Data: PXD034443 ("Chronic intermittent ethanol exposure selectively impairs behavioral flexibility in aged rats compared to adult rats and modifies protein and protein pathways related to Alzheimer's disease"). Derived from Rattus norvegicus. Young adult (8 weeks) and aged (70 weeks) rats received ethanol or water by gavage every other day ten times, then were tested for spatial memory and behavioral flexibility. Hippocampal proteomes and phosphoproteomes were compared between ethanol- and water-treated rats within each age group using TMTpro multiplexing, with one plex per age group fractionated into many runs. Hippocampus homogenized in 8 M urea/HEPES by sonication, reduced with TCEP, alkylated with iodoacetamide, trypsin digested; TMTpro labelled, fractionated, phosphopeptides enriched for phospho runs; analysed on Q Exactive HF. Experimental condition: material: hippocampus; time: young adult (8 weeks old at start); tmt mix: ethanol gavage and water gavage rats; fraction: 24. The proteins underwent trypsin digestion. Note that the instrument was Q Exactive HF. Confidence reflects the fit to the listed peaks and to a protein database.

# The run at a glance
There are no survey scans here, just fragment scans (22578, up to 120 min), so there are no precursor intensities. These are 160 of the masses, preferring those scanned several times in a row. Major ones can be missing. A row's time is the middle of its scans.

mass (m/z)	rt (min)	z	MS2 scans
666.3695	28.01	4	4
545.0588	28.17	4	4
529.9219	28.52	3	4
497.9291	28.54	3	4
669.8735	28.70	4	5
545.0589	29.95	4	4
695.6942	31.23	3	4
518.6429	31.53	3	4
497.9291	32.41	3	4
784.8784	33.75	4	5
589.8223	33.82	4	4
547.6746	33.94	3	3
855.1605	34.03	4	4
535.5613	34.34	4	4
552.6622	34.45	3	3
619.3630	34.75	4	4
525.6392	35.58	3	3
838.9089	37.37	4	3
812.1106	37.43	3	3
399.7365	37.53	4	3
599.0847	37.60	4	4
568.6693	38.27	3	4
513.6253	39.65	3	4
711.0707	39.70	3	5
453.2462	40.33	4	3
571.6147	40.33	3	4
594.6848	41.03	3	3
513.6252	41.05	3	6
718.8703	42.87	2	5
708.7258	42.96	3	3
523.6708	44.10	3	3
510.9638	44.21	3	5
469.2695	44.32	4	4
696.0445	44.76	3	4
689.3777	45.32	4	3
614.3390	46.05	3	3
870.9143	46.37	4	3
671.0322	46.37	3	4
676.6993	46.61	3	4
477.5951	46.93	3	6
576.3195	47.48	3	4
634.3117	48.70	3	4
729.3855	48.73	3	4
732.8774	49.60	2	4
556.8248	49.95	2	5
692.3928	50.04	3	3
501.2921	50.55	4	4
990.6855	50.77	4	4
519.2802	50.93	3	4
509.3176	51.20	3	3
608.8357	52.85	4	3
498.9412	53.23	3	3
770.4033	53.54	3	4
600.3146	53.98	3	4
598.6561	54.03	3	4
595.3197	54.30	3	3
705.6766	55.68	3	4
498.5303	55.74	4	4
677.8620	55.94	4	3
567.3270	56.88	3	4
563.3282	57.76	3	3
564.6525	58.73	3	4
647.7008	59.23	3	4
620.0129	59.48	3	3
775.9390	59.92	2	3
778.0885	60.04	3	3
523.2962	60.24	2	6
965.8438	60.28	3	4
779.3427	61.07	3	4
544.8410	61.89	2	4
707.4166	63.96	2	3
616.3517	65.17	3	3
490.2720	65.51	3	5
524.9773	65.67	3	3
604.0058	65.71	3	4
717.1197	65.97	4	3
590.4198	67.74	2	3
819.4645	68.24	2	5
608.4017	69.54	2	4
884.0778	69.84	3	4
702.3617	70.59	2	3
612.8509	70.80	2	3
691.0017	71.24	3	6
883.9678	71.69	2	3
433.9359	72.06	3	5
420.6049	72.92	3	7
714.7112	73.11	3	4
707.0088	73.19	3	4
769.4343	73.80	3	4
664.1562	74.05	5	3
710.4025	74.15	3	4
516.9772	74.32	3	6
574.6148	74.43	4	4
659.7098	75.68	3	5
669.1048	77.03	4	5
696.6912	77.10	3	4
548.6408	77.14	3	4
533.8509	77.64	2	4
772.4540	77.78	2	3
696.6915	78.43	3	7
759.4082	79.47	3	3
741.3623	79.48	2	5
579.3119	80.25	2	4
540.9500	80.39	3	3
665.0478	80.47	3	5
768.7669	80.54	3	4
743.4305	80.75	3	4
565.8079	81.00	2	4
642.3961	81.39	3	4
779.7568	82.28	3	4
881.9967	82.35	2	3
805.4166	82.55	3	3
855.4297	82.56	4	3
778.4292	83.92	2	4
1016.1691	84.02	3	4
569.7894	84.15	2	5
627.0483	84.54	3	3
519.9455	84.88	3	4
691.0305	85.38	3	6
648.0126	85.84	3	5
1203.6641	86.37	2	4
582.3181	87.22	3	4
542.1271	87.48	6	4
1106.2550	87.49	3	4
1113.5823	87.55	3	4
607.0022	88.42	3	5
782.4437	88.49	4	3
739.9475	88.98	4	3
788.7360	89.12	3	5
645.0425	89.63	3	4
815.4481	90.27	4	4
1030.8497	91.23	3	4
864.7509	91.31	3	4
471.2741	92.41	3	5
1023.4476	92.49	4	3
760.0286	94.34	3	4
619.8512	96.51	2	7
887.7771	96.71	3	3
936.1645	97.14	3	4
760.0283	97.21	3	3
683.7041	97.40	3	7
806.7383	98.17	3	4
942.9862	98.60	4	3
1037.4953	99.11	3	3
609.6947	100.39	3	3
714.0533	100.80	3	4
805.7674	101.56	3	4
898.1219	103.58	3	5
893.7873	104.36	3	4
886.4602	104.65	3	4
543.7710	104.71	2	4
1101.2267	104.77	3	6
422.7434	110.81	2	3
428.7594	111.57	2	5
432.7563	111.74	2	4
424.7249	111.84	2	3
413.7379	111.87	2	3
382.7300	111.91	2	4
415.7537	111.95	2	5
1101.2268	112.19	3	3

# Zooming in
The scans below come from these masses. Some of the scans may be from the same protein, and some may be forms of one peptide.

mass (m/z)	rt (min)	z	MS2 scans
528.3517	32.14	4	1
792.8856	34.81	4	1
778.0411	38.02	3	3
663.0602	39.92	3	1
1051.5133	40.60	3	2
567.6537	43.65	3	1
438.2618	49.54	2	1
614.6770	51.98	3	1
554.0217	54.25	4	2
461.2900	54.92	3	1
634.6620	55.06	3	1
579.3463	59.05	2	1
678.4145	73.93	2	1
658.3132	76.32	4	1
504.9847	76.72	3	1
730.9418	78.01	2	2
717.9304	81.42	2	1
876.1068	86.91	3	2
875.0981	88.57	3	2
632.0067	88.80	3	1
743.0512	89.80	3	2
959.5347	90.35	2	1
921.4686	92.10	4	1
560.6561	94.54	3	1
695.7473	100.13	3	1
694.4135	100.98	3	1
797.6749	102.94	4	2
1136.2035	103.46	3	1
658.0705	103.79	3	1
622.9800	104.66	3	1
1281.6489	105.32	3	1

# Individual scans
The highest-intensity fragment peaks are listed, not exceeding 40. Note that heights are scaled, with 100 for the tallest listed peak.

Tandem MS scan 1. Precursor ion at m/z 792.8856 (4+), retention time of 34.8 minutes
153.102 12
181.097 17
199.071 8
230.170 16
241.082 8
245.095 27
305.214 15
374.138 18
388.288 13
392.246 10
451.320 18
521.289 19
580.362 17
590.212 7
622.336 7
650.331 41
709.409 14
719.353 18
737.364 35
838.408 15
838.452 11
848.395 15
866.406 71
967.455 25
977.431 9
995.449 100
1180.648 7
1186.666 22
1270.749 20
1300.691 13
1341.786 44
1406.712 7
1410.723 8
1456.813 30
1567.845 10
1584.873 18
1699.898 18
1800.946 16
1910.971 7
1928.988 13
Proposed peptide: [TMTpro]-SEESEEPM[Oxidation]ETDQN[Deamidated]AK[TMTpro]EEEK[TMTpro]
P(correct): 0.85
Close rivals: [TMTpro]-SEESEEP[Oxidation]METDQN[Deamidated]AK[TMTpro]EEEK[TMTpro] 0.15
The peaks do not settle the modification site.
Peak annotations, taking the likeliest candidate:
ion	m/z
b6+	995.449
b5+	866.406
y6+	1341.786
b3+	650.331
b4+	737.364
y7+	1456.813
internal PM[Oxidation]	245.095
a6+	967.455
y5+	1270.749
b2+	521.289
y1+	451.320
y8+	1584.873
y9+	1699.898
b4-H2O+	719.353
internal EPM[Oxidation]	374.138
y2+	580.362
y10+	1800.946
a5+	838.408
b5-H2O+	848.395
whole tag	305.214
y3+	709.409
y4+	838.452
b1+	392.246
y8-NH3+	1567.845
b6-H2O+	977.431
internal PM[Oxidation]ETD	590.212
a3+	622.336

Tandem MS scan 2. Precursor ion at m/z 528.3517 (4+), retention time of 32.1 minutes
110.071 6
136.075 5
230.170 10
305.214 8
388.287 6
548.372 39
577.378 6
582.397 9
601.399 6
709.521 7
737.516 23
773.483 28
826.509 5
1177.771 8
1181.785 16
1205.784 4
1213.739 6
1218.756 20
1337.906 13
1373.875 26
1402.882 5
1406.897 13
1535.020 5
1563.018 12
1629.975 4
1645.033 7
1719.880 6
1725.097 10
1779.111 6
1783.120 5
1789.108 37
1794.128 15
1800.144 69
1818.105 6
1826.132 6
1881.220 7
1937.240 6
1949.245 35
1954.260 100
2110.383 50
Proposed peptide: [TMTpro]-K[TMTpro]PAK[TMTpro]PQPK[TMTpro]
P(correct): 0.99
Close rivals: none
Peak annotations:
ion	m/z
precursor+	2110.383
y2+	548.372
y4+	773.483
y7+	1373.875
b1+	737.516
b4+	1337.906
b6+	1563.018
whole tag	305.214
a1+	709.521
internal PAK[TMTpro]	601.399
internal PAK[TMTpro]PQ	826.509
a6+	1535.020
y5+	1205.784

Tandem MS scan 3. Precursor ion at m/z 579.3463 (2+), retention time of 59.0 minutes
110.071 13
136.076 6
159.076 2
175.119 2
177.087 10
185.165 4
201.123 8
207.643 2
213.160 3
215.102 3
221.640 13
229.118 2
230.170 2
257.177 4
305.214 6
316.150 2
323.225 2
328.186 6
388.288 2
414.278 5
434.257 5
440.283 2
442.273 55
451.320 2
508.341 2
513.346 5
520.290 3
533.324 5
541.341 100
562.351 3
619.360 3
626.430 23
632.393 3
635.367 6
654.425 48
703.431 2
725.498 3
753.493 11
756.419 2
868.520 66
Proposed peptide: [TMTpro]-HVIVDLSA
P(correct): 0.98
Close rivals: none
Peak annotations:
ion	m/z
b2+	541.341
b5+	868.520
b1+	442.273
b3+	654.425
a3+	626.430
immonium H	110.071
b4+	753.493
y2+	177.087
internal LS	201.123
whole tag	305.214
internal IVD	328.186
a2+	513.346
a1+	414.278
internal VI-CO	185.165
internal VI	213.160
a4+	725.498
internal VD	215.102
internal DL	229.118
y2-H2O+	159.076
internal DLS	316.150

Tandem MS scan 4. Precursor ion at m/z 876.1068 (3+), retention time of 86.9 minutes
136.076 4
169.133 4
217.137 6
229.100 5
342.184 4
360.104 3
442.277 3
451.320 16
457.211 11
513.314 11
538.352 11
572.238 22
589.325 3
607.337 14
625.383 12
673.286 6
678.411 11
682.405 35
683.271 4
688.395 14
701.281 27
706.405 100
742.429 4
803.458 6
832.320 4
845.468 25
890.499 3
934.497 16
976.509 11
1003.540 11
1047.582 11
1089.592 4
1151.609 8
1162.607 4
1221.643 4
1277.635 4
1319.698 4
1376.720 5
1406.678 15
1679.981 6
Proposed peptide: [TMTpro]-SQSVPMLDDEMLMYGSSK[TMTpro]
P(correct): 0.99
Close rivals: none
Peak annotations:
ion	m/z
b4+	706.405
y4+	682.405
internal PMLDDE	701.281
y5+	845.468
internal PMLDD	572.238
b6+	934.497
y1+	451.320
b10+	1406.678
b3+	607.337
b4-H2O+	688.395
y3+	625.383
y2+	538.352
internal PMLD	457.211
b7+	1047.582
y6+	976.509
a4+	678.411
b5+	803.458
internal PM	229.100
b8+	1162.607
immonium Y	136.076
internal PML	342.184
b9+	1277.635
y7+	1089.592
b3-H2O+	589.325
internal DDE	360.104

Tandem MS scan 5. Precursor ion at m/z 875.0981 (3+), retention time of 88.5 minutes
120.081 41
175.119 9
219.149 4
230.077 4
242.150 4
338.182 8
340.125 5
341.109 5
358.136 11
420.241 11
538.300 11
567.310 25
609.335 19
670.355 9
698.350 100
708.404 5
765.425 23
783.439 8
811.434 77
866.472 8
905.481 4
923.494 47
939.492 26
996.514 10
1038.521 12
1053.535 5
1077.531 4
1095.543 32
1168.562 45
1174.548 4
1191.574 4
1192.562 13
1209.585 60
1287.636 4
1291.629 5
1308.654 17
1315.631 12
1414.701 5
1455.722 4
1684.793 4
Proposed peptide: [TMTpro]-DFMIQGGDFVNGDGTGVASIYR
P(correct): 0.99
Close rivals: none
Peak annotations:
ion	m/z
b3+	698.350
b4+	811.434
y12+	1209.585
y9+	923.494
b8+	1168.562
immonium F	120.081
y11+	1095.543
b5+	939.492
b2+	567.310
y7+	765.425
y5+	609.335
y13+	1308.654
y12-NH3+	1192.562
y10+	1038.521
b9+	1315.631
y4+	538.300
b1+	420.241
internal QGGD	358.136
b6+	996.514
y1+	175.119
a3+	670.355
y2+	338.182
a4+	783.439
y8+	866.472
y13-NH3+	1291.629
b10+	1414.701
y6+	708.404
b7+	1053.535
y14+	1455.722
internal IQ	242.150
internal GGD	230.077
y12-H2O+	1191.574
a9+	1287.636
y17+	1684.793
y11-H2O+	1077.531
y9-H2O+	905.481

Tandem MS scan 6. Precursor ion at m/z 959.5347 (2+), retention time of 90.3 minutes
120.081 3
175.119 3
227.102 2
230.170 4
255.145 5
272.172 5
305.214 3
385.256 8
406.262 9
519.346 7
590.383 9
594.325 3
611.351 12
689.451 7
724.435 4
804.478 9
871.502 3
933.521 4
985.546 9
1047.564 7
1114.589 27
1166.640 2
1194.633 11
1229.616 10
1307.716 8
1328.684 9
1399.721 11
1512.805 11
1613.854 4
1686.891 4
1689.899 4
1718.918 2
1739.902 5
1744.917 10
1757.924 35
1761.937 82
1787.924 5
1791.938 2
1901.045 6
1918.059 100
Proposed peptide: [TMTpro]-TLAVDENFLPELPR
P(correct): 0.99
Close rivals: none
Peak annotations:
ion	m/z
precursor+	1918.059
y9+	1114.589
y5+	611.351
y12+	1399.721
y13+	1512.805
b8+	1194.633
y10+	1229.616
b3+	590.383
b1+	406.262
b5+	804.478
y8+	985.546
y11+	1328.684
y3+	385.256
b9+	1307.716
b7+	1047.564
b4+	689.451
b2+	519.346
y2-NH3+	255.145
y2+	272.172
b6+	933.521
y6+	724.435
y5-NH3+	594.325
whole tag	305.214
y7+	871.502
immonium F	120.081
y1+	175.119
internal PE	227.102
a8+	1166.640

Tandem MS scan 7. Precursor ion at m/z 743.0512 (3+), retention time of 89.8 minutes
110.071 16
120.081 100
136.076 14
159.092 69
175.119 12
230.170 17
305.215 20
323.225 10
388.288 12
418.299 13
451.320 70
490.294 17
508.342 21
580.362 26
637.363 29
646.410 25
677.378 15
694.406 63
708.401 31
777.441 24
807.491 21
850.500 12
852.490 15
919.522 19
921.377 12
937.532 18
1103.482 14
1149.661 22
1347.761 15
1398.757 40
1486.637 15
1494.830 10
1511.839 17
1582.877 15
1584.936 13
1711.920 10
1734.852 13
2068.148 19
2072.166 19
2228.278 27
Proposed peptide: no confident match

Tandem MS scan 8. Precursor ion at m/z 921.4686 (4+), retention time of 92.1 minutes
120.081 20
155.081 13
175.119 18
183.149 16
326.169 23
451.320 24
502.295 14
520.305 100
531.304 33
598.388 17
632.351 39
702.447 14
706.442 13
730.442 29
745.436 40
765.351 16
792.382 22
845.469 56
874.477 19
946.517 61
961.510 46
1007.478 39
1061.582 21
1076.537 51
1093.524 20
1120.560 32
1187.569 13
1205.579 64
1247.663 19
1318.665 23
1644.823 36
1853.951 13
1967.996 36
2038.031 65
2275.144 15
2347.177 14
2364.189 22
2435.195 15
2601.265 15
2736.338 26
Proposed peptide: [TMTpro]-SQPIDTPGFPVC[Carbamidomethyl]HLNAPGTAIEDSELTGWLR
P(correct): 0.99
Close rivals: none
Peak annotations:
ion	m/z
b2+	520.305
y10+	1205.579
b6+	946.517
b5+	845.469
y9+	1076.537
y8+	961.510
y6+	745.436
y5+	632.351
b15+	1967.996
y15+	1644.823
y4+	531.304
b4+	730.442
internal PID	326.169
y11+	1318.665
immonium F	120.081
y7+	874.477
b9+	1247.663
y1+	175.119
b2-H2O+	502.295
a4+	702.447
b20-H2O+	2347.177
internal PG	155.081
b14+	1853.951
y10-H2O+	1187.569

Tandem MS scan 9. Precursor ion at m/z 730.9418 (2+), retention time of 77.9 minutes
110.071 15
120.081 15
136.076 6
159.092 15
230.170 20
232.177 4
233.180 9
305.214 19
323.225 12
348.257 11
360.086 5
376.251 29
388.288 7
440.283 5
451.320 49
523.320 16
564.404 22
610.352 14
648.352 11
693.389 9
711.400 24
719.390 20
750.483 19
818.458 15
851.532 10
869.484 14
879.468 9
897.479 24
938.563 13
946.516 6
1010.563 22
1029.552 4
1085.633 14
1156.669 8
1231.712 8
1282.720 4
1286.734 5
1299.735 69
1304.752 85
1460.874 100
Proposed peptide: [TMTpro]-AFSTWLK[TMTpro]
P(correct): 0.99
Close rivals: none
Peak annotations:
ion	m/z
precursor+	1460.874
y1+	451.320
b1+	376.251
b5+	897.479
b4+	711.400
y2+	564.404
b6+	1010.563
y3+	750.483
whole tag	305.214
b2+	523.320
immonium F	120.081
immonium W	159.092
b3+	610.352
a5+	869.484
y6+	1085.633
y5+	938.563
a1+	348.257
y4+	851.532
b4-H2O+	693.389
b5-H2O+	879.468

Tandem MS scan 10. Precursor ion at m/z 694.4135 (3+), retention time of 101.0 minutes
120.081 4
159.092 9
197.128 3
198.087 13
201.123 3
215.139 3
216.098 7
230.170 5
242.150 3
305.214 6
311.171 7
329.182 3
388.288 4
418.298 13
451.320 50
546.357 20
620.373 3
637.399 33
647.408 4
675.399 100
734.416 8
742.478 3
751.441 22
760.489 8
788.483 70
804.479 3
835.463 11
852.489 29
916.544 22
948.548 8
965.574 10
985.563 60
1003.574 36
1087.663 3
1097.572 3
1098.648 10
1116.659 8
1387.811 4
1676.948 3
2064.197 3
Proposed peptide: [TMTpro]-LQEIQSLLTNWK[TMTpro]
P(correct): 0.99
Close rivals: none
Peak annotations:
ion	m/z
b3+	675.399
b4+	788.483
b6-H2O+	985.563
y1+	451.320
b6+	1003.574
y2+	637.399
y4+	852.489
y3+	751.441
b5+	916.544
b2+	546.357
b1+	418.298
internal QS-H2O	198.087
y4-NH3+	835.463
b7-H2O+	1098.648
y5+	965.574
immonium W	159.092
a4+	760.489
b7+	1116.659
y3-NH3+	734.416
y5-NH3+	948.548
internal IQS-H2O	311.171
internal QS	216.098
whole tag	305.214
a3+	647.408
internal IQ	242.150
y2-NH3+	620.373
internal LT	215.139
internal SL	201.123
internal LT-H2O	197.128
internal IQS	329.182

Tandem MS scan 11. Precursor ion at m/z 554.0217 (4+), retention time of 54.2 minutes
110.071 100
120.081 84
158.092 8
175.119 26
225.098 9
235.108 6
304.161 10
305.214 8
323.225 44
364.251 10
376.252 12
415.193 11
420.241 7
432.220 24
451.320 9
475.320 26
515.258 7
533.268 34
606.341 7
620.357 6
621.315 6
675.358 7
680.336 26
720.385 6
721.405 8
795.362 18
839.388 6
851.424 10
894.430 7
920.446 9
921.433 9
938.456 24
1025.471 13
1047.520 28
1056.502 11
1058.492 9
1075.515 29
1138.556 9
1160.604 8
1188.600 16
Proposed peptide: [TMTpro]-VSDNMSHLMVDFTQER
P(correct): 0.99
Close rivals: none
Peak annotations:
ion	m/z
immonium H	110.071
immonium F	120.081
y4+	533.268
b7+	1075.515
a7+	1047.520
y1+	175.119
y5+	680.336
y3+	432.220
b6+	938.456
y6+	795.362
b8+	1188.600
y8+	1025.471
y3-NH3+	415.193
y2+	304.161
b5+	851.424
b6-NH3+	921.433
b7-NH3+	1058.492
y9+	1138.556
internal SH	225.098
b6-H2O+	920.446
a8+	1160.604
y1-NH3+	158.092
whole tag	305.214
y7+	894.430
y4-H2O+	515.258
b3+	606.341
b4+	720.385

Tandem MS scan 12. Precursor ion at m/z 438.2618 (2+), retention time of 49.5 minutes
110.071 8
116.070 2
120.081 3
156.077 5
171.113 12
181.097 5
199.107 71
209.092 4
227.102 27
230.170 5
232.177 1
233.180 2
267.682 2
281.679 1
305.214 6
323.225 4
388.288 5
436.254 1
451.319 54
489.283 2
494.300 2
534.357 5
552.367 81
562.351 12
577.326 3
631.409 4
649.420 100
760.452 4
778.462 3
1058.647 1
Proposed peptide: no reliable match

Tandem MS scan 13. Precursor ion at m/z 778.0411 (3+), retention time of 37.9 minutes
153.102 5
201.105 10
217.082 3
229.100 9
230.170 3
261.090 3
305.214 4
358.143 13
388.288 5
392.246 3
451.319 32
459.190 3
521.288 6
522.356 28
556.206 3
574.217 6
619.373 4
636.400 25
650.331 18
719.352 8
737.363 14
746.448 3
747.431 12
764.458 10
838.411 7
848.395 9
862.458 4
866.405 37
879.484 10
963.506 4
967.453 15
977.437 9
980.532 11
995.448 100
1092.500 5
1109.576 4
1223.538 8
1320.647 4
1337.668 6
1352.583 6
Compared with scan 1, the neutral mass is about 836.41 Da lighter. Recurring here: scan 1's b1+, b2+, b3+, b4+, b5+, b6+ and y1+.
Proposed peptide: [TMTpro]-SEESEEPMETDQNAK[TMTpro]
P(correct): 0.99
Close rivals: none
Peak annotations:
ion	m/z
b6+	995.448
b5+	866.405
y1+	451.319
y2+	522.356
y3+	636.400
b3+	650.331
a6+	967.453
b4+	737.363
internal EPM	358.143
y4-NH3+	747.431
y6+	980.532
y5+	879.484
internal PM-CO	201.105
y4+	764.458
internal PM	229.100
b5-H2O+	848.395
b6-H2O+	977.437
b4-H2O+	719.352
b8+	1223.538
a5+	838.411
b9+	1352.583
y9+	1337.668
b2+	521.288
internal PMETD	574.217
b7+	1092.500
y6-NH3+	963.506
y9-NH3+	1320.647
y3-NH3+	619.373
whole tag	305.214
y7+	1109.576
y5-NH3+	862.458
b1+	392.246
internal PMET	459.190
y4-H2O+	746.448
internal ES	217.082
internal ME	261.090

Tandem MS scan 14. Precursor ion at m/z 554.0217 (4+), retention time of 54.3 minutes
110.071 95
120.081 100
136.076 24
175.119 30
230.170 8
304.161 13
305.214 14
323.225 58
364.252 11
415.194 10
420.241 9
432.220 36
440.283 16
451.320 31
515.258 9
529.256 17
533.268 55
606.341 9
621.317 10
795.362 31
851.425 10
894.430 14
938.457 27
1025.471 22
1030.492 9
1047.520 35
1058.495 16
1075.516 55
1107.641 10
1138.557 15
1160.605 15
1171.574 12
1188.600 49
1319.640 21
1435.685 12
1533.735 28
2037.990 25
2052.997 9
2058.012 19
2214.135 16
Same precursor as scan 11 and at about the same time. Recurring here: that scan's y1+, y2+, y3+, y4+, y6+, y7+, y8+ and y9+.
Proposed peptide: [TMTpro]-VSDNMSHLMVDFTQER
P(correct): 0.99
Close rivals: none
Peak annotations:
ion	m/z
immonium F	120.081
immonium H	110.071
y4+	533.268
b7+	1075.516
b8+	1188.600
y3+	432.220
a7+	1047.520
y6+	795.362
y1+	175.119
b11+	1533.735
b6+	938.457
y8+	1025.471
b9+	1319.640
b7-H2O++	529.256
b7-NH3+	1058.495
a8+	1160.605
y9+	1138.557
y7+	894.430
whole tag	305.214
y2+	304.161
b8-NH3+	1171.574
y3-NH3+	415.194
b5+	851.425
b3+	606.341
y4-H2O+	515.258

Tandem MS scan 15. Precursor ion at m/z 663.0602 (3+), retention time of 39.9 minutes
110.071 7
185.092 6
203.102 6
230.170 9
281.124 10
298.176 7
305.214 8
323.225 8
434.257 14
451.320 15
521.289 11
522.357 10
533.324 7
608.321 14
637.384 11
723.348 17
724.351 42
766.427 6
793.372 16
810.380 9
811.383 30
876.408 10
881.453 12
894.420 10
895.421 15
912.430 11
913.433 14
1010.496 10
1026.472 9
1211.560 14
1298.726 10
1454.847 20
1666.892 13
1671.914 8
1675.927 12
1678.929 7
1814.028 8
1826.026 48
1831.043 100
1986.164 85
Proposed peptide: unassigned

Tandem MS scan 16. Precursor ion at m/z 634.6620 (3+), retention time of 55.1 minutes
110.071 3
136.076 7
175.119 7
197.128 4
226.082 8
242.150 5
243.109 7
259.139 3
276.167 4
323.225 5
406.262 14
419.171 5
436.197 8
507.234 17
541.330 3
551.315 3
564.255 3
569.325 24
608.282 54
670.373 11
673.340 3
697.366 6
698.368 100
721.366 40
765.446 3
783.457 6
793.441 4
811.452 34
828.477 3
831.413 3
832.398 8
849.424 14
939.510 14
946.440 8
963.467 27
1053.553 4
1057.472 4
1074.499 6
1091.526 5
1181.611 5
Proposed peptide: [TMTpro]-TYELQNQLTAC[Carbamidomethyl]TR
P(correct): 0.99
Close rivals: none
Peak annotations:
ion	m/z
b3+	698.368
y5+	608.282
y6+	721.366
b4+	811.452
y8+	963.467
b2+	569.325
y4+	507.234
y7+	849.424
b5+	939.510
b1+	406.262
a3+	670.373
y8-NH3+	946.440
y3+	436.197
y7-NH3+	832.398
internal QN	243.109
immonium Y	136.076
y1+	175.119
a4+	783.457
y9-NH3+	1074.499
b7+	1181.611
internal LQ	242.150
y9+	1091.526
y3-NH3+	419.171
b4-H2O+	793.441
b6+	1053.553
y2+	276.167
y7-H2O+	831.413
a2+	541.330
b2-H2O+	551.315
y2-NH3+	259.139

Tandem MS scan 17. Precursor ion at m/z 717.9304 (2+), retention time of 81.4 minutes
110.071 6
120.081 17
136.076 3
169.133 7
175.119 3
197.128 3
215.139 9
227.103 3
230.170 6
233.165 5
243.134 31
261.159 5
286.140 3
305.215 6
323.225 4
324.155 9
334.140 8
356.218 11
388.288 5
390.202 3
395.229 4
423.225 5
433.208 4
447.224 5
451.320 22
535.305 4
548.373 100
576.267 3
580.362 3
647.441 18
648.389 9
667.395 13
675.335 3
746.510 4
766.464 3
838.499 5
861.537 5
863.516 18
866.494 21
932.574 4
Proposed peptide: IELFADVVPK[TMTpro]
P(correct): 0.99
Close rivals: none
Peak annotations:
ion	m/z
y2+	548.373
b2+	243.134
y1+	451.320
y3+	647.441
immonium F	120.081
b3+	356.218
a2+	215.139
internal FAD	334.140
internal VP-CO	169.133
whole tag	305.215
y5+	861.537
internal LF	261.159
internal LFAD	447.224
internal LF-CO	233.165
y6+	932.574
y4+	746.510
internal FADV	433.208
internal VP	197.128
internal ADV	286.140
internal ELF	390.202

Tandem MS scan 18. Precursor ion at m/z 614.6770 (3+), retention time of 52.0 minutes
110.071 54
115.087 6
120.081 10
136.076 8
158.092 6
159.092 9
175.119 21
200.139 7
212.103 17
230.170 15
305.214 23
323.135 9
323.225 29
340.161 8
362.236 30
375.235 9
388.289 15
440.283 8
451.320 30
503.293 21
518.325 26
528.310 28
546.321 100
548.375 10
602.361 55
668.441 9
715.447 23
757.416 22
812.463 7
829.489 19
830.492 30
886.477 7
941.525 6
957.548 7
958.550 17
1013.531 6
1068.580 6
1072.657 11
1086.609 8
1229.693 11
Proposed peptide: [TMTpro]-GPSPNQQNIVQSLR
P(correct): 0.99
Close rivals: none
Peak annotations:
ion	m/z
b3+	546.321
y5+	602.361
b1+	362.236
b3-H2O+	528.310
a3+	518.325
whole tag	305.214
y6+	715.447
b5+	757.416
y1+	175.119
y4+	503.293
y7+	829.489
internal PN	212.103
y3+	375.235
internal PNQ	340.161
y8+	957.548
y7-NH3+	812.463
y9-NH3+	1068.580
y1-NH3+	158.092
b7+	1013.531

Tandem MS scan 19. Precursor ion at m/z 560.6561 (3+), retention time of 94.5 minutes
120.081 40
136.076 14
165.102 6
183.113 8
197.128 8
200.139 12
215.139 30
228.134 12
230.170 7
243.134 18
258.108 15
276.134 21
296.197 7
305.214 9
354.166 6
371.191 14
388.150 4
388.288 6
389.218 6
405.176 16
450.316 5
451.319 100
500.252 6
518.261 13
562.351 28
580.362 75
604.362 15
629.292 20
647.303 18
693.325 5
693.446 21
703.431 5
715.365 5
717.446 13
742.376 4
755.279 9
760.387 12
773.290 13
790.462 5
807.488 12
Proposed peptide: ELFQELLNLEK[TMTpro]
P(correct): 0.99
Close rivals: none
Peak annotations:
ion	m/z
y1+	451.319
y2+	580.362
immonium F	120.081
a2+	215.139
y2-H2O+	562.351
internal FQ	276.134
y3+	693.446
b5-H2O+	629.292
b5+	647.303
b2+	243.134
internal FQE	405.176
internal QE	258.108
internal QEL	371.191
b4+	518.261
internal LN-CO	200.139
b6+	760.387
internal LN	228.134
y4+	807.488
whole tag	305.214
b4-H2O+	500.252
internal LFQ	389.218
y4-NH3+	790.462
b6-H2O+	742.376

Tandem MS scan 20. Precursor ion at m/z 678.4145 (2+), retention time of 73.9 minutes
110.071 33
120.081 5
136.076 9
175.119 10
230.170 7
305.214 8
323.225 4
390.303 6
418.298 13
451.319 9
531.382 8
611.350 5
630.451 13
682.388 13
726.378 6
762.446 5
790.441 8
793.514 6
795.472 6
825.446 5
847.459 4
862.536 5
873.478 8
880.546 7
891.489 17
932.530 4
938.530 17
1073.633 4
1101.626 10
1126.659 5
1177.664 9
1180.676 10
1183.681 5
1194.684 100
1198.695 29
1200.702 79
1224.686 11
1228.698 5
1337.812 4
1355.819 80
Proposed peptide: [TMTpro]-ILVYSITSR
P(correct): 0.99
Close rivals: none
Peak annotations:
ion	m/z
precursor+	1355.819
y8+	938.530
b1+	418.298
b3+	630.451
y1+	175.119
immonium Y	136.076
whole tag	305.214
b2+	531.382
b5+	880.546
a1+	390.303
b4+	793.514
y6+	726.378
y7+	825.446
b5-H2O+	862.536

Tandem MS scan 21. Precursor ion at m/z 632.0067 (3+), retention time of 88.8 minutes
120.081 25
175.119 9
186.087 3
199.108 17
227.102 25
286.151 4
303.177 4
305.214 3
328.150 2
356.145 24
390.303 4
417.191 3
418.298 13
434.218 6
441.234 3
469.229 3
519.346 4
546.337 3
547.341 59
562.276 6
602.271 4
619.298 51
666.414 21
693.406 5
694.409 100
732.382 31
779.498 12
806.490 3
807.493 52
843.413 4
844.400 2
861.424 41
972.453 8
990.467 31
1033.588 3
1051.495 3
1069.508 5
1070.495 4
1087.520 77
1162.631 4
Proposed peptide: [TMTpro]-LEFLPEEIGQMQR
P(correct): 0.99
Close rivals: none
Peak annotations:
ion	m/z
b3+	694.409
y9+	1087.520
b2+	547.341
b4+	807.493
y5+	619.298
y7+	861.424
y6+	732.382
y8+	990.467
internal PE	227.102
immonium F	120.081
internal PEE	356.145
a3+	666.414
internal PE-CO	199.108
b1+	418.298
a4+	779.498
y1+	175.119
y8-H2O+	972.453
y4+	562.276
y3+	434.218
y9-H2O+	1069.508
y5-NH3+	602.271
y9-NH3+	1070.495
y7-H2O+	843.413
b7+	1162.631
a1+	390.303
a2+	519.346
y2+	303.177
y2-NH3+	286.151
whole tag	305.214
y3-NH3+	417.191
b6+	1033.588
internal GQ	186.087
internal LPEE	469.229
y7-NH3+	844.400

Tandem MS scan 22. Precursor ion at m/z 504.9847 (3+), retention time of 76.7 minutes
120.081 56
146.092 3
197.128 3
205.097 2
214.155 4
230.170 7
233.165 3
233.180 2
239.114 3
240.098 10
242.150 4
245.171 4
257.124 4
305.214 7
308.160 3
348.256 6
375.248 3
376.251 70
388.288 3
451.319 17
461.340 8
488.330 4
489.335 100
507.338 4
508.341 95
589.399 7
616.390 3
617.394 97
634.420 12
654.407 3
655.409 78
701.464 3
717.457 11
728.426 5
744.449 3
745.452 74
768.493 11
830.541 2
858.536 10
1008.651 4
Proposed peptide: [TMTpro]-AIQQLFGK[TMTpro]
P(correct): 0.99
Close rivals: none
Peak annotations:
ion	m/z
b2+	489.335
b3+	617.394
y2+	508.341
y3+	655.409
b4+	745.452
b1+	376.251
immonium F	120.081
y1+	451.319
y4+	768.493
a4+	717.457
b5+	858.536
a2+	461.340
whole tag	305.214
a3+	589.399
a1+	348.256
b4-NH3+	728.426
internal QQ	257.124
internal IQ-CO	214.155
internal IQ	242.150
a5+	830.541
internal FG	205.097

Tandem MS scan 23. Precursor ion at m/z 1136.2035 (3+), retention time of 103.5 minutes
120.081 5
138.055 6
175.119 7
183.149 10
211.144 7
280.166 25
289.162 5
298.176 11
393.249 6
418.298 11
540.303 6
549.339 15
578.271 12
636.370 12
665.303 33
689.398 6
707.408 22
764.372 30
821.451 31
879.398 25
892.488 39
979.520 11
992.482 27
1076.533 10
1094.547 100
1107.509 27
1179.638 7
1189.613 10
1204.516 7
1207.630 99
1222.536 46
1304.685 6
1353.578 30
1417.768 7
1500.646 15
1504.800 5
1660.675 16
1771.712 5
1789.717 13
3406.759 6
Proposed peptide: [TMTpro]-LMSANASDLPLSIEC[Carbamidomethyl]FMN[Deamidated]DIDVSGTMNR
P(correct): 0.99
Close rivals: none
Peak annotations:
ion	m/z
b8+	1094.547
b9+	1207.630
y11+	1222.536
b6+	892.488
y6+	665.303
b5+	821.451
y7+	764.372
y12+	1353.578
y10+	1107.509
y9+	992.482
y8+	879.398
internal PLS-H2O	280.166
b4+	707.408
y14+	1660.675
y13+	1500.646
b2+	549.339
y15+	1789.717
b3+	636.370
y5+	578.271
b1+	418.298
b7+	979.520
internal PLS	298.176
b9-H2O+	1189.613
b8-H2O+	1076.533
internal LP-CO	183.149
y11-H2O+	1204.516
a9+	1179.638
b11+	1417.768
y1+	175.119
internal LP	211.144
b10+	1304.685
b4-H2O+	689.398
internal PLSIE	540.303
b12+	1504.800
immonium F	120.081
y15-H2O+	1771.712
y2+	289.162

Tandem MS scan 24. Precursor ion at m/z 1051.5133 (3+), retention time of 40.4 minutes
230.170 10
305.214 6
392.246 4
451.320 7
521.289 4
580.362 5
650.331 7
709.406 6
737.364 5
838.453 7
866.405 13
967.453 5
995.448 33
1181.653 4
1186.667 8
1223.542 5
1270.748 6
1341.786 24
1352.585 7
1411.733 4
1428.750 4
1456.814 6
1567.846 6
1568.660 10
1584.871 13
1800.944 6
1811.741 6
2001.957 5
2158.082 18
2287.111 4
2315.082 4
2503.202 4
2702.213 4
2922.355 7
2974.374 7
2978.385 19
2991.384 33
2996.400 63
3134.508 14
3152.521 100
Relative to scan 1, the neutral mass is about 16.00 Da lighter. Shared peaks include that scan's y2+, y3+, y4+, y5+, y6+, y7+, y8+ and y10+.
Proposed peptide: [TMTpro]-SEESEEPMETDQN[Deamidated]AK[TMTpro]EEEK[TMTpro]
P(correct): 0.99
Close rivals: none
Peak annotations:
ion	m/z
precursor+	3152.521
b6+	995.448
y6+	1341.786
y13+	2158.082
b5+	866.405
y8+	1584.871
b11+	1568.660
b3+	650.331
y1+	451.320
y4+	838.453
b9+	1352.585
y10+	1800.944
y7+	1456.814
y8-NH3+	1567.846
whole tag	305.214
y5+	1270.748
b13+	1811.741
y3+	709.406
a6+	967.453
b4+	737.364
b8+	1223.542
y2+	580.362
b15+	2315.082
y16+	2503.202
b2+	521.289
y14+	2287.111
b1+	392.246
b18+	2702.213

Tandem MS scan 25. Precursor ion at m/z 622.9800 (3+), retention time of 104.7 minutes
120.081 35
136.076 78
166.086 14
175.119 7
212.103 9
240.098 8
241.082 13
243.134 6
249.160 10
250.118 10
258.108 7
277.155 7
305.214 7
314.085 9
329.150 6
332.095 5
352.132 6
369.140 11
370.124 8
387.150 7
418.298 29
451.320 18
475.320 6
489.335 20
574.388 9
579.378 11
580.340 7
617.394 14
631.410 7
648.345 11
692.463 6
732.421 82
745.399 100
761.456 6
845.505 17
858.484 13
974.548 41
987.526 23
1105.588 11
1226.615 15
Proposed peptide: [TMTpro]-IAQDLEMYGVNYF
P(correct): 0.99
Close rivals: none
Peak annotations:
ion	m/z
b4+	732.421
immonium Y	136.076
b6+	974.548
immonium F	120.081
b1+	418.298
b2+	489.335
b5+	845.505
y1+	166.086
b3+	617.394
b7+	1105.588
whole tag	305.214
internal LE	243.134
y2+	329.150
internal MYG	352.132

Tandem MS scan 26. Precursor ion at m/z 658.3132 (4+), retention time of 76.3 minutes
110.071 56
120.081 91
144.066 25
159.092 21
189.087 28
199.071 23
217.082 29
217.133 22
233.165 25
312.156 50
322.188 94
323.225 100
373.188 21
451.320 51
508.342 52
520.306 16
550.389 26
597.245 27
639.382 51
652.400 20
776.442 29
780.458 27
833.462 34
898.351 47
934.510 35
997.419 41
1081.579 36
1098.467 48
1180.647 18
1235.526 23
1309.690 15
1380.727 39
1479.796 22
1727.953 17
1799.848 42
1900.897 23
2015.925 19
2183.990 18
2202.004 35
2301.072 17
Proposed peptide: [TMTpro]-DTLVWDTPYHTVWDC[Carbamidomethyl]DFR
P(correct): 0.90
Close rivals: none
Peak annotations:
ion	m/z
y2+	322.188
immonium F	120.081
immonium H	110.071
y8+	1098.467
y6+	898.351
y7+	997.419
y4+	597.245
y9+	1235.526
immonium W	159.092
Another precursor seems to contribute: [TMTpro]-FLSQPFQVAEVFTGHMGK[TMTpro], 4+, precursor 658.61. Ions: y1+ 451.320, y2+ 508.342, y3+ 639.382, b3+ 652.400, y4+ 776.442, b4+ 780.458, y5+ 833.462, y6+ 934.510, y7+ 1081.579, y8+ 1180.647, y9+ 1309.690, y10+ 1380.727, y11+ 1479.796

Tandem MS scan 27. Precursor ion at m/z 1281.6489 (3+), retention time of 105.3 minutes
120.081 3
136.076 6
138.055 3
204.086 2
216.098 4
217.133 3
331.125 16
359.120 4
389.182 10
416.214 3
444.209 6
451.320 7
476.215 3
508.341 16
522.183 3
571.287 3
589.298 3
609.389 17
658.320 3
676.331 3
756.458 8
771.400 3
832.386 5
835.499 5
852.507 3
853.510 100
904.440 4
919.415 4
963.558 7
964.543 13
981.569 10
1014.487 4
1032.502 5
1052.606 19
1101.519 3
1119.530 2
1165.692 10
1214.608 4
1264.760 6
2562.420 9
Proposed peptide: SQDLPYQSLSIDTFSYLNDEYVVIAQPFTGK[TMTpro]
P(correct): 0.99
Close rivals: none
Peak annotations:
ion	m/z
y5+	853.510
y7+	1052.606
y3+	609.389
y2+	508.341
b3+	331.125
y6-NH3+	964.543
internal PYQ	389.182
y6+	981.569
y8+	1165.692
y4+	756.458
y1+	451.320
y6-H2O+	963.558
b4+	444.209
y9+	1264.760
immonium Y	136.076
y5-H2O+	835.499
b7+	832.386
b9+	1032.502
b8+	919.415
internal NDE	359.120
b9-H2O+	1014.487
b2+	216.098
b11-H2O+	1214.608
a4+	416.214
internal PYQS	476.215
b10-H2O+	1101.519
immonium F	120.081
internal PYQSL	589.298
internal NDEY	522.183
internal PYQSLS	676.331
b10+	1119.530

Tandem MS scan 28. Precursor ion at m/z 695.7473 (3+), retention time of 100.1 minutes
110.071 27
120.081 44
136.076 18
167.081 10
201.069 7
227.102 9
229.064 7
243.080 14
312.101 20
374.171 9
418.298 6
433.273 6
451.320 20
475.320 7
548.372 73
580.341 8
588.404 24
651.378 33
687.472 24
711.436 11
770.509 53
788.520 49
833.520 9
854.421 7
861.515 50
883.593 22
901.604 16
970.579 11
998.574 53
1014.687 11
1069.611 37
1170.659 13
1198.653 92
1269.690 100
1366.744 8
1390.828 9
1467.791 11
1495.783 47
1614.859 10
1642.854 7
Proposed peptide: [TMTpro]-IGIVTILMNDYPK[TMTpro]
P(correct): 0.99
Close rivals: none
Peak annotations:
ion	m/z
y2+	548.372
b5-H2O+	770.509
b5+	788.520
b4+	687.472
b3+	588.404
b6-H2O+	883.593
y1+	451.320
immonium Y	136.076
b6+	901.604
b7+	1014.687
y3+	711.436
b2+	475.320
b1+	418.298

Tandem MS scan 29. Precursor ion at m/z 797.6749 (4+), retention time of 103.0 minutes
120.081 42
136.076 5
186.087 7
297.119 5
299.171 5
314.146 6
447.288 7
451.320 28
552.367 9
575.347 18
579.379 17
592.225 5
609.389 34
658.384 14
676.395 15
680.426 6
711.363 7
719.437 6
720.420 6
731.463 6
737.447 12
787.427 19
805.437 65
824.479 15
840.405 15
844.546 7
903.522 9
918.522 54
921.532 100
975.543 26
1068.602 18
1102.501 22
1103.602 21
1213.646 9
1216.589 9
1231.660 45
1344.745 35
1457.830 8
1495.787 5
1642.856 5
Proposed peptide: [TMTpro]-AAQTELGQQILADFEEAFPSQGTK[TMTpro]
P(correct): 0.99
Close rivals: none
Peak annotations:
ion	m/z
y6+	921.532
b5+	805.437
b6+	918.522
b9+	1231.660
immonium F	120.081
b10+	1344.745
y3+	609.389
y1+	451.320
b7+	975.543
b8+	1103.602
b5-H2O+	787.427
y7+	1068.602
b3+	575.347
b4+	676.395
y5+	824.479
b4-H2O+	658.384
y4+	737.447
y2+	552.367
b9-H2O+	1213.646
y6-H2O+	903.522
b11+	1457.830
internal GQ	186.087
b2+	447.288
internal GQQ	314.146
y4-NH3+	720.420
y4-H2O+	719.437
internal LGQ	299.171

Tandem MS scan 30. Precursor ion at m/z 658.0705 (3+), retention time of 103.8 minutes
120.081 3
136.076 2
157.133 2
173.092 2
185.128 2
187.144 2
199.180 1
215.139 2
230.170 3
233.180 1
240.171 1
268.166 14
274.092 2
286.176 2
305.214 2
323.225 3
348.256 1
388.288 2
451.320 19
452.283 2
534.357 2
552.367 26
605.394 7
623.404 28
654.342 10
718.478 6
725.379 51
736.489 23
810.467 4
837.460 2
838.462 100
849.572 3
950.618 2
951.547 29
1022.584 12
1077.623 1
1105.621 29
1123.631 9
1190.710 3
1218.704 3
Proposed peptide: [TMTpro]-FSDAILATILATK[TMTpro]
P(correct): 0.99
Close rivals: none
Peak annotations:
ion	m/z
b5+	838.462
b4+	725.379
b8-H2O+	1105.621
b6+	951.547
y3+	623.404
y2+	552.367
y4+	736.489
y1+	451.320
internal LAT-H2O	268.166
b7+	1022.584
b3+	654.342
b8+	1123.631
y3-H2O+	605.394
y4-H2O+	718.478
a5+	810.467
immonium F	120.081
b9-H2O+	1218.704
y5+	849.572
whole tag	305.214
internal TI-CO	187.144
internal LAT	286.176
b1+	452.283
y6+	950.618
internal AI	185.128
internal AT	173.092
internal AI-CO	157.133
internal TI	215.139
y2-H2O+	534.357

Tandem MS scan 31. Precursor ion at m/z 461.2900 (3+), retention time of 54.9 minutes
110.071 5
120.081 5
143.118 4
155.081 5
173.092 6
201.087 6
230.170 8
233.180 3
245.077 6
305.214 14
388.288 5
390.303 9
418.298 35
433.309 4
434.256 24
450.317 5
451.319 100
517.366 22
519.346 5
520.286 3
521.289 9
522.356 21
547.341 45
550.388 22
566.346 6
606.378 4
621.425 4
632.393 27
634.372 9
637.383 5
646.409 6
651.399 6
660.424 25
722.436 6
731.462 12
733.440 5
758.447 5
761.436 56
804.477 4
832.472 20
Proposed peptide: [TMTpro]-IVDEAVK[TMTpro]
P(correct): 0.80
Close rivals: [TMTpro]-IVEDAVK[TMTpro] 0.15
The fragments do not clearly separate these candidates.
Peak annotations, taking the likeliest candidate:
ion	m/z
y1+	451.319
b4+	761.436
b1+	418.298
b3+	632.393
y2+	550.388
b2+	517.366
b5+	832.472
whole tag	305.214
a1+	390.303
internal EA-CO	173.092
internal DE	245.077
internal EA	201.087
y4-NH3+	733.440
y3+	621.425
a5+	804.477
y1-H2O+	433.309

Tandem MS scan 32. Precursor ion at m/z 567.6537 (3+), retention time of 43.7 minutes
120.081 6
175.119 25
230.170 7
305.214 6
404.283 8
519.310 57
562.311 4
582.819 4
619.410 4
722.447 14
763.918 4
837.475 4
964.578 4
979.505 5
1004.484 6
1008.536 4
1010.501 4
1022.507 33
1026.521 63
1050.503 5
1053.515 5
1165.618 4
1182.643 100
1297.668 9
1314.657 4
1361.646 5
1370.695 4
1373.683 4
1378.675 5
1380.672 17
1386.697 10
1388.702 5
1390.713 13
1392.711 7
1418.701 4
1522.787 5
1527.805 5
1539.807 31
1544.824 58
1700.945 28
Proposed peptide: [TMTpro]-VDPTFDK[TMTpro]DR
P(correct): 0.99
Close rivals: none
Peak annotations:
ion	m/z
y7+	1182.643
b2+	519.310
precursor+	1700.945
y1+	175.119
y3+	722.447
y8+	1297.668
b1+	404.283
immonium F	120.081
whole tag	305.214
b6+	979.505
y7-NH3+	1165.618
internal PTFDK[TMTpro]D	1008.536
y4+	837.475
b8++	763.918
y7-H2O++	582.819

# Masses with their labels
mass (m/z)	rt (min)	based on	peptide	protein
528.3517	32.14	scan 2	[TMTpro]-K[TMTpro]PAK[TMTpro]PQPK[TMTpro]	Ythdf3
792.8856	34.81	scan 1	[TMTpro]-SEESEEPM[Oxidation]ETDQN[Deamidated]AK[TMTpro]EEEK[TMTpro] (site uncertain)	Hspa4
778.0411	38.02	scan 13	[TMTpro]-SEESEEPMETDQNAK[TMTpro]	Hspa4
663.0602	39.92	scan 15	unassigned	-
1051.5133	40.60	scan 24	[TMTpro]-SEESEEPMETDQN[Deamidated]AK[TMTpro]EEEK[TMTpro]	Hspa4
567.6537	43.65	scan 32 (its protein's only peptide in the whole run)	[TMTpro]-VDPTFDK[TMTpro]DR	Timm44 (rests on one peptide)
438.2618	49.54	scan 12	unassigned	-
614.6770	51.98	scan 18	[TMTpro]-GPSPNQQNIVQSLR	Plekhg1
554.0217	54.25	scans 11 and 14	[TMTpro]-VSDNMSHLMVDFTQER	Fsd1
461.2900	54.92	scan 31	[TMTpro]-IVDEAVK[TMTpro] (uncertain)	Acss1, if the peptide is right
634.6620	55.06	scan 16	[TMTpro]-TYELQNQLTAC[Carbamidomethyl]TR	Fsd1
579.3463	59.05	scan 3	[TMTpro]-HVIVDLSA	Lgi1
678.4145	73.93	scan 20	[TMTpro]-ILVYSITSR	Diras2
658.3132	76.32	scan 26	[TMTpro]-DTLVWDTPYHTVWDC[Carbamidomethyl]DFR	Acss1
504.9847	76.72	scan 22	[TMTpro]-AIQQLFGK[TMTpro]	Vps53
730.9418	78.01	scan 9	[TMTpro]-AFSTWLK[TMTpro]	Msn
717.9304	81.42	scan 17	IELFADVVPK[TMTpro]	Ppih
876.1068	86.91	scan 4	[TMTpro]-SQSVPMLDDEMLMYGSSK[TMTpro]	Lrrc7
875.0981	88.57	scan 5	[TMTpro]-DFMIQGGDFVNGDGTGVASIYR	Ppih
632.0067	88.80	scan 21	[TMTpro]-LEFLPEEIGQMQR	Lrrc7
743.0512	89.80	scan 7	unassigned	-
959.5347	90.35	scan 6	[TMTpro]-TLAVDENFLPELPR	Lrrc7
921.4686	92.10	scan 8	[TMTpro]-SQPIDTPGFPVC[Carbamidomethyl]HLNAPGTAIEDSELTGWLR	Map3k5
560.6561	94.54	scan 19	ELFQELLNLEK[TMTpro]	Diras2
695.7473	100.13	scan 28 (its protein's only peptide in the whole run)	[TMTpro]-IGIVTILMNDYPK[TMTpro]	Sec11a (rests on one peptide)
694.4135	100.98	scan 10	[TMTpro]-LQEIQSLLTNWK[TMTpro]	Plekhg1
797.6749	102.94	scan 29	[TMTpro]-AAQTELGQQILADFEEAFPSQGTK[TMTpro]	Vps53
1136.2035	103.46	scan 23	[TMTpro]-LMSANASDLPLSIEC[Carbamidomethyl]FMN[Deamidated]DIDVSGTMNR	Hspa4
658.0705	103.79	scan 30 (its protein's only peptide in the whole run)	[TMTpro]-FSDAILATILATK[TMTpro]	Nprl3 (rests on one peptide)
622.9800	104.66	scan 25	[TMTpro]-IAQDLEMYGVNYF	Msn (or a close relative)
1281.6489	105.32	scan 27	SQDLPYQSLSIDTFSYLNDEYVVIAQPFTGK[TMTpro]	Lgi1

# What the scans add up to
- Scans 1, 13, 23 and 24: 3 peptides of Heat shock 70 kDa protein 4 (Hspa4, O88600). These scans cover residues 276-303 and 503-521 of its 840 residues.
- Scans 3 and 27: 2 peptides of Leucine-rich glioma-inactivated protein 1 (Lgi1, Q8K4Y5). These scans cover residues 229-259 and 550-557 of its 557 residues.
- Scans 4, 6 and 21: 3 peptides of Leucine-rich repeat-containing protein 7 (Lrrc7, P70587). These scans cover residues 326-339, 357-369 and 997-1014 of its 1490 residues.
- Scans 5 and 17: 2 peptides of Peptidyl-prolyl cis-trans isomerase (Ppih, A6JZN2). These scans cover residues 29-38 and 71-92 of its 177 residues.
- Scans 9 and 25: 2 peptides of Moesin (Msn, O35763). These scans cover residues 54-60 and 194-206 of its 577 residues. 1 of the peptides could also come from a close relative.
- Scans 10 and 18: 2 peptides of Pleckstrin homology and RhoGEF domain containing G1 (Plekhg1, A0ABK0LJM1). These scans cover residues 375-386 and 1428-1441 of its 1453 residues.
- Scans 11, 14 and 16: 2 peptides of Fibronectin type III and SPRY domain-containing protein 1 (Fsd1, A0A9K3Y875). These scans cover residues 77-89 and 138-153 of its 496 residues.
- Scans 19 and 20: 2 peptides of DIRAS family GTPase 2 (Diras2, A0A8I5ZKR8). These scans cover residues 83-91 and 160-170 of its 199 residues.
- Scans 22 and 29: 2 peptides of Vacuolar protein sorting-associated protein 53 homolog (Vps53, A6HGU5). These scans cover residues 103-110 and 206-229 of its 832 residues.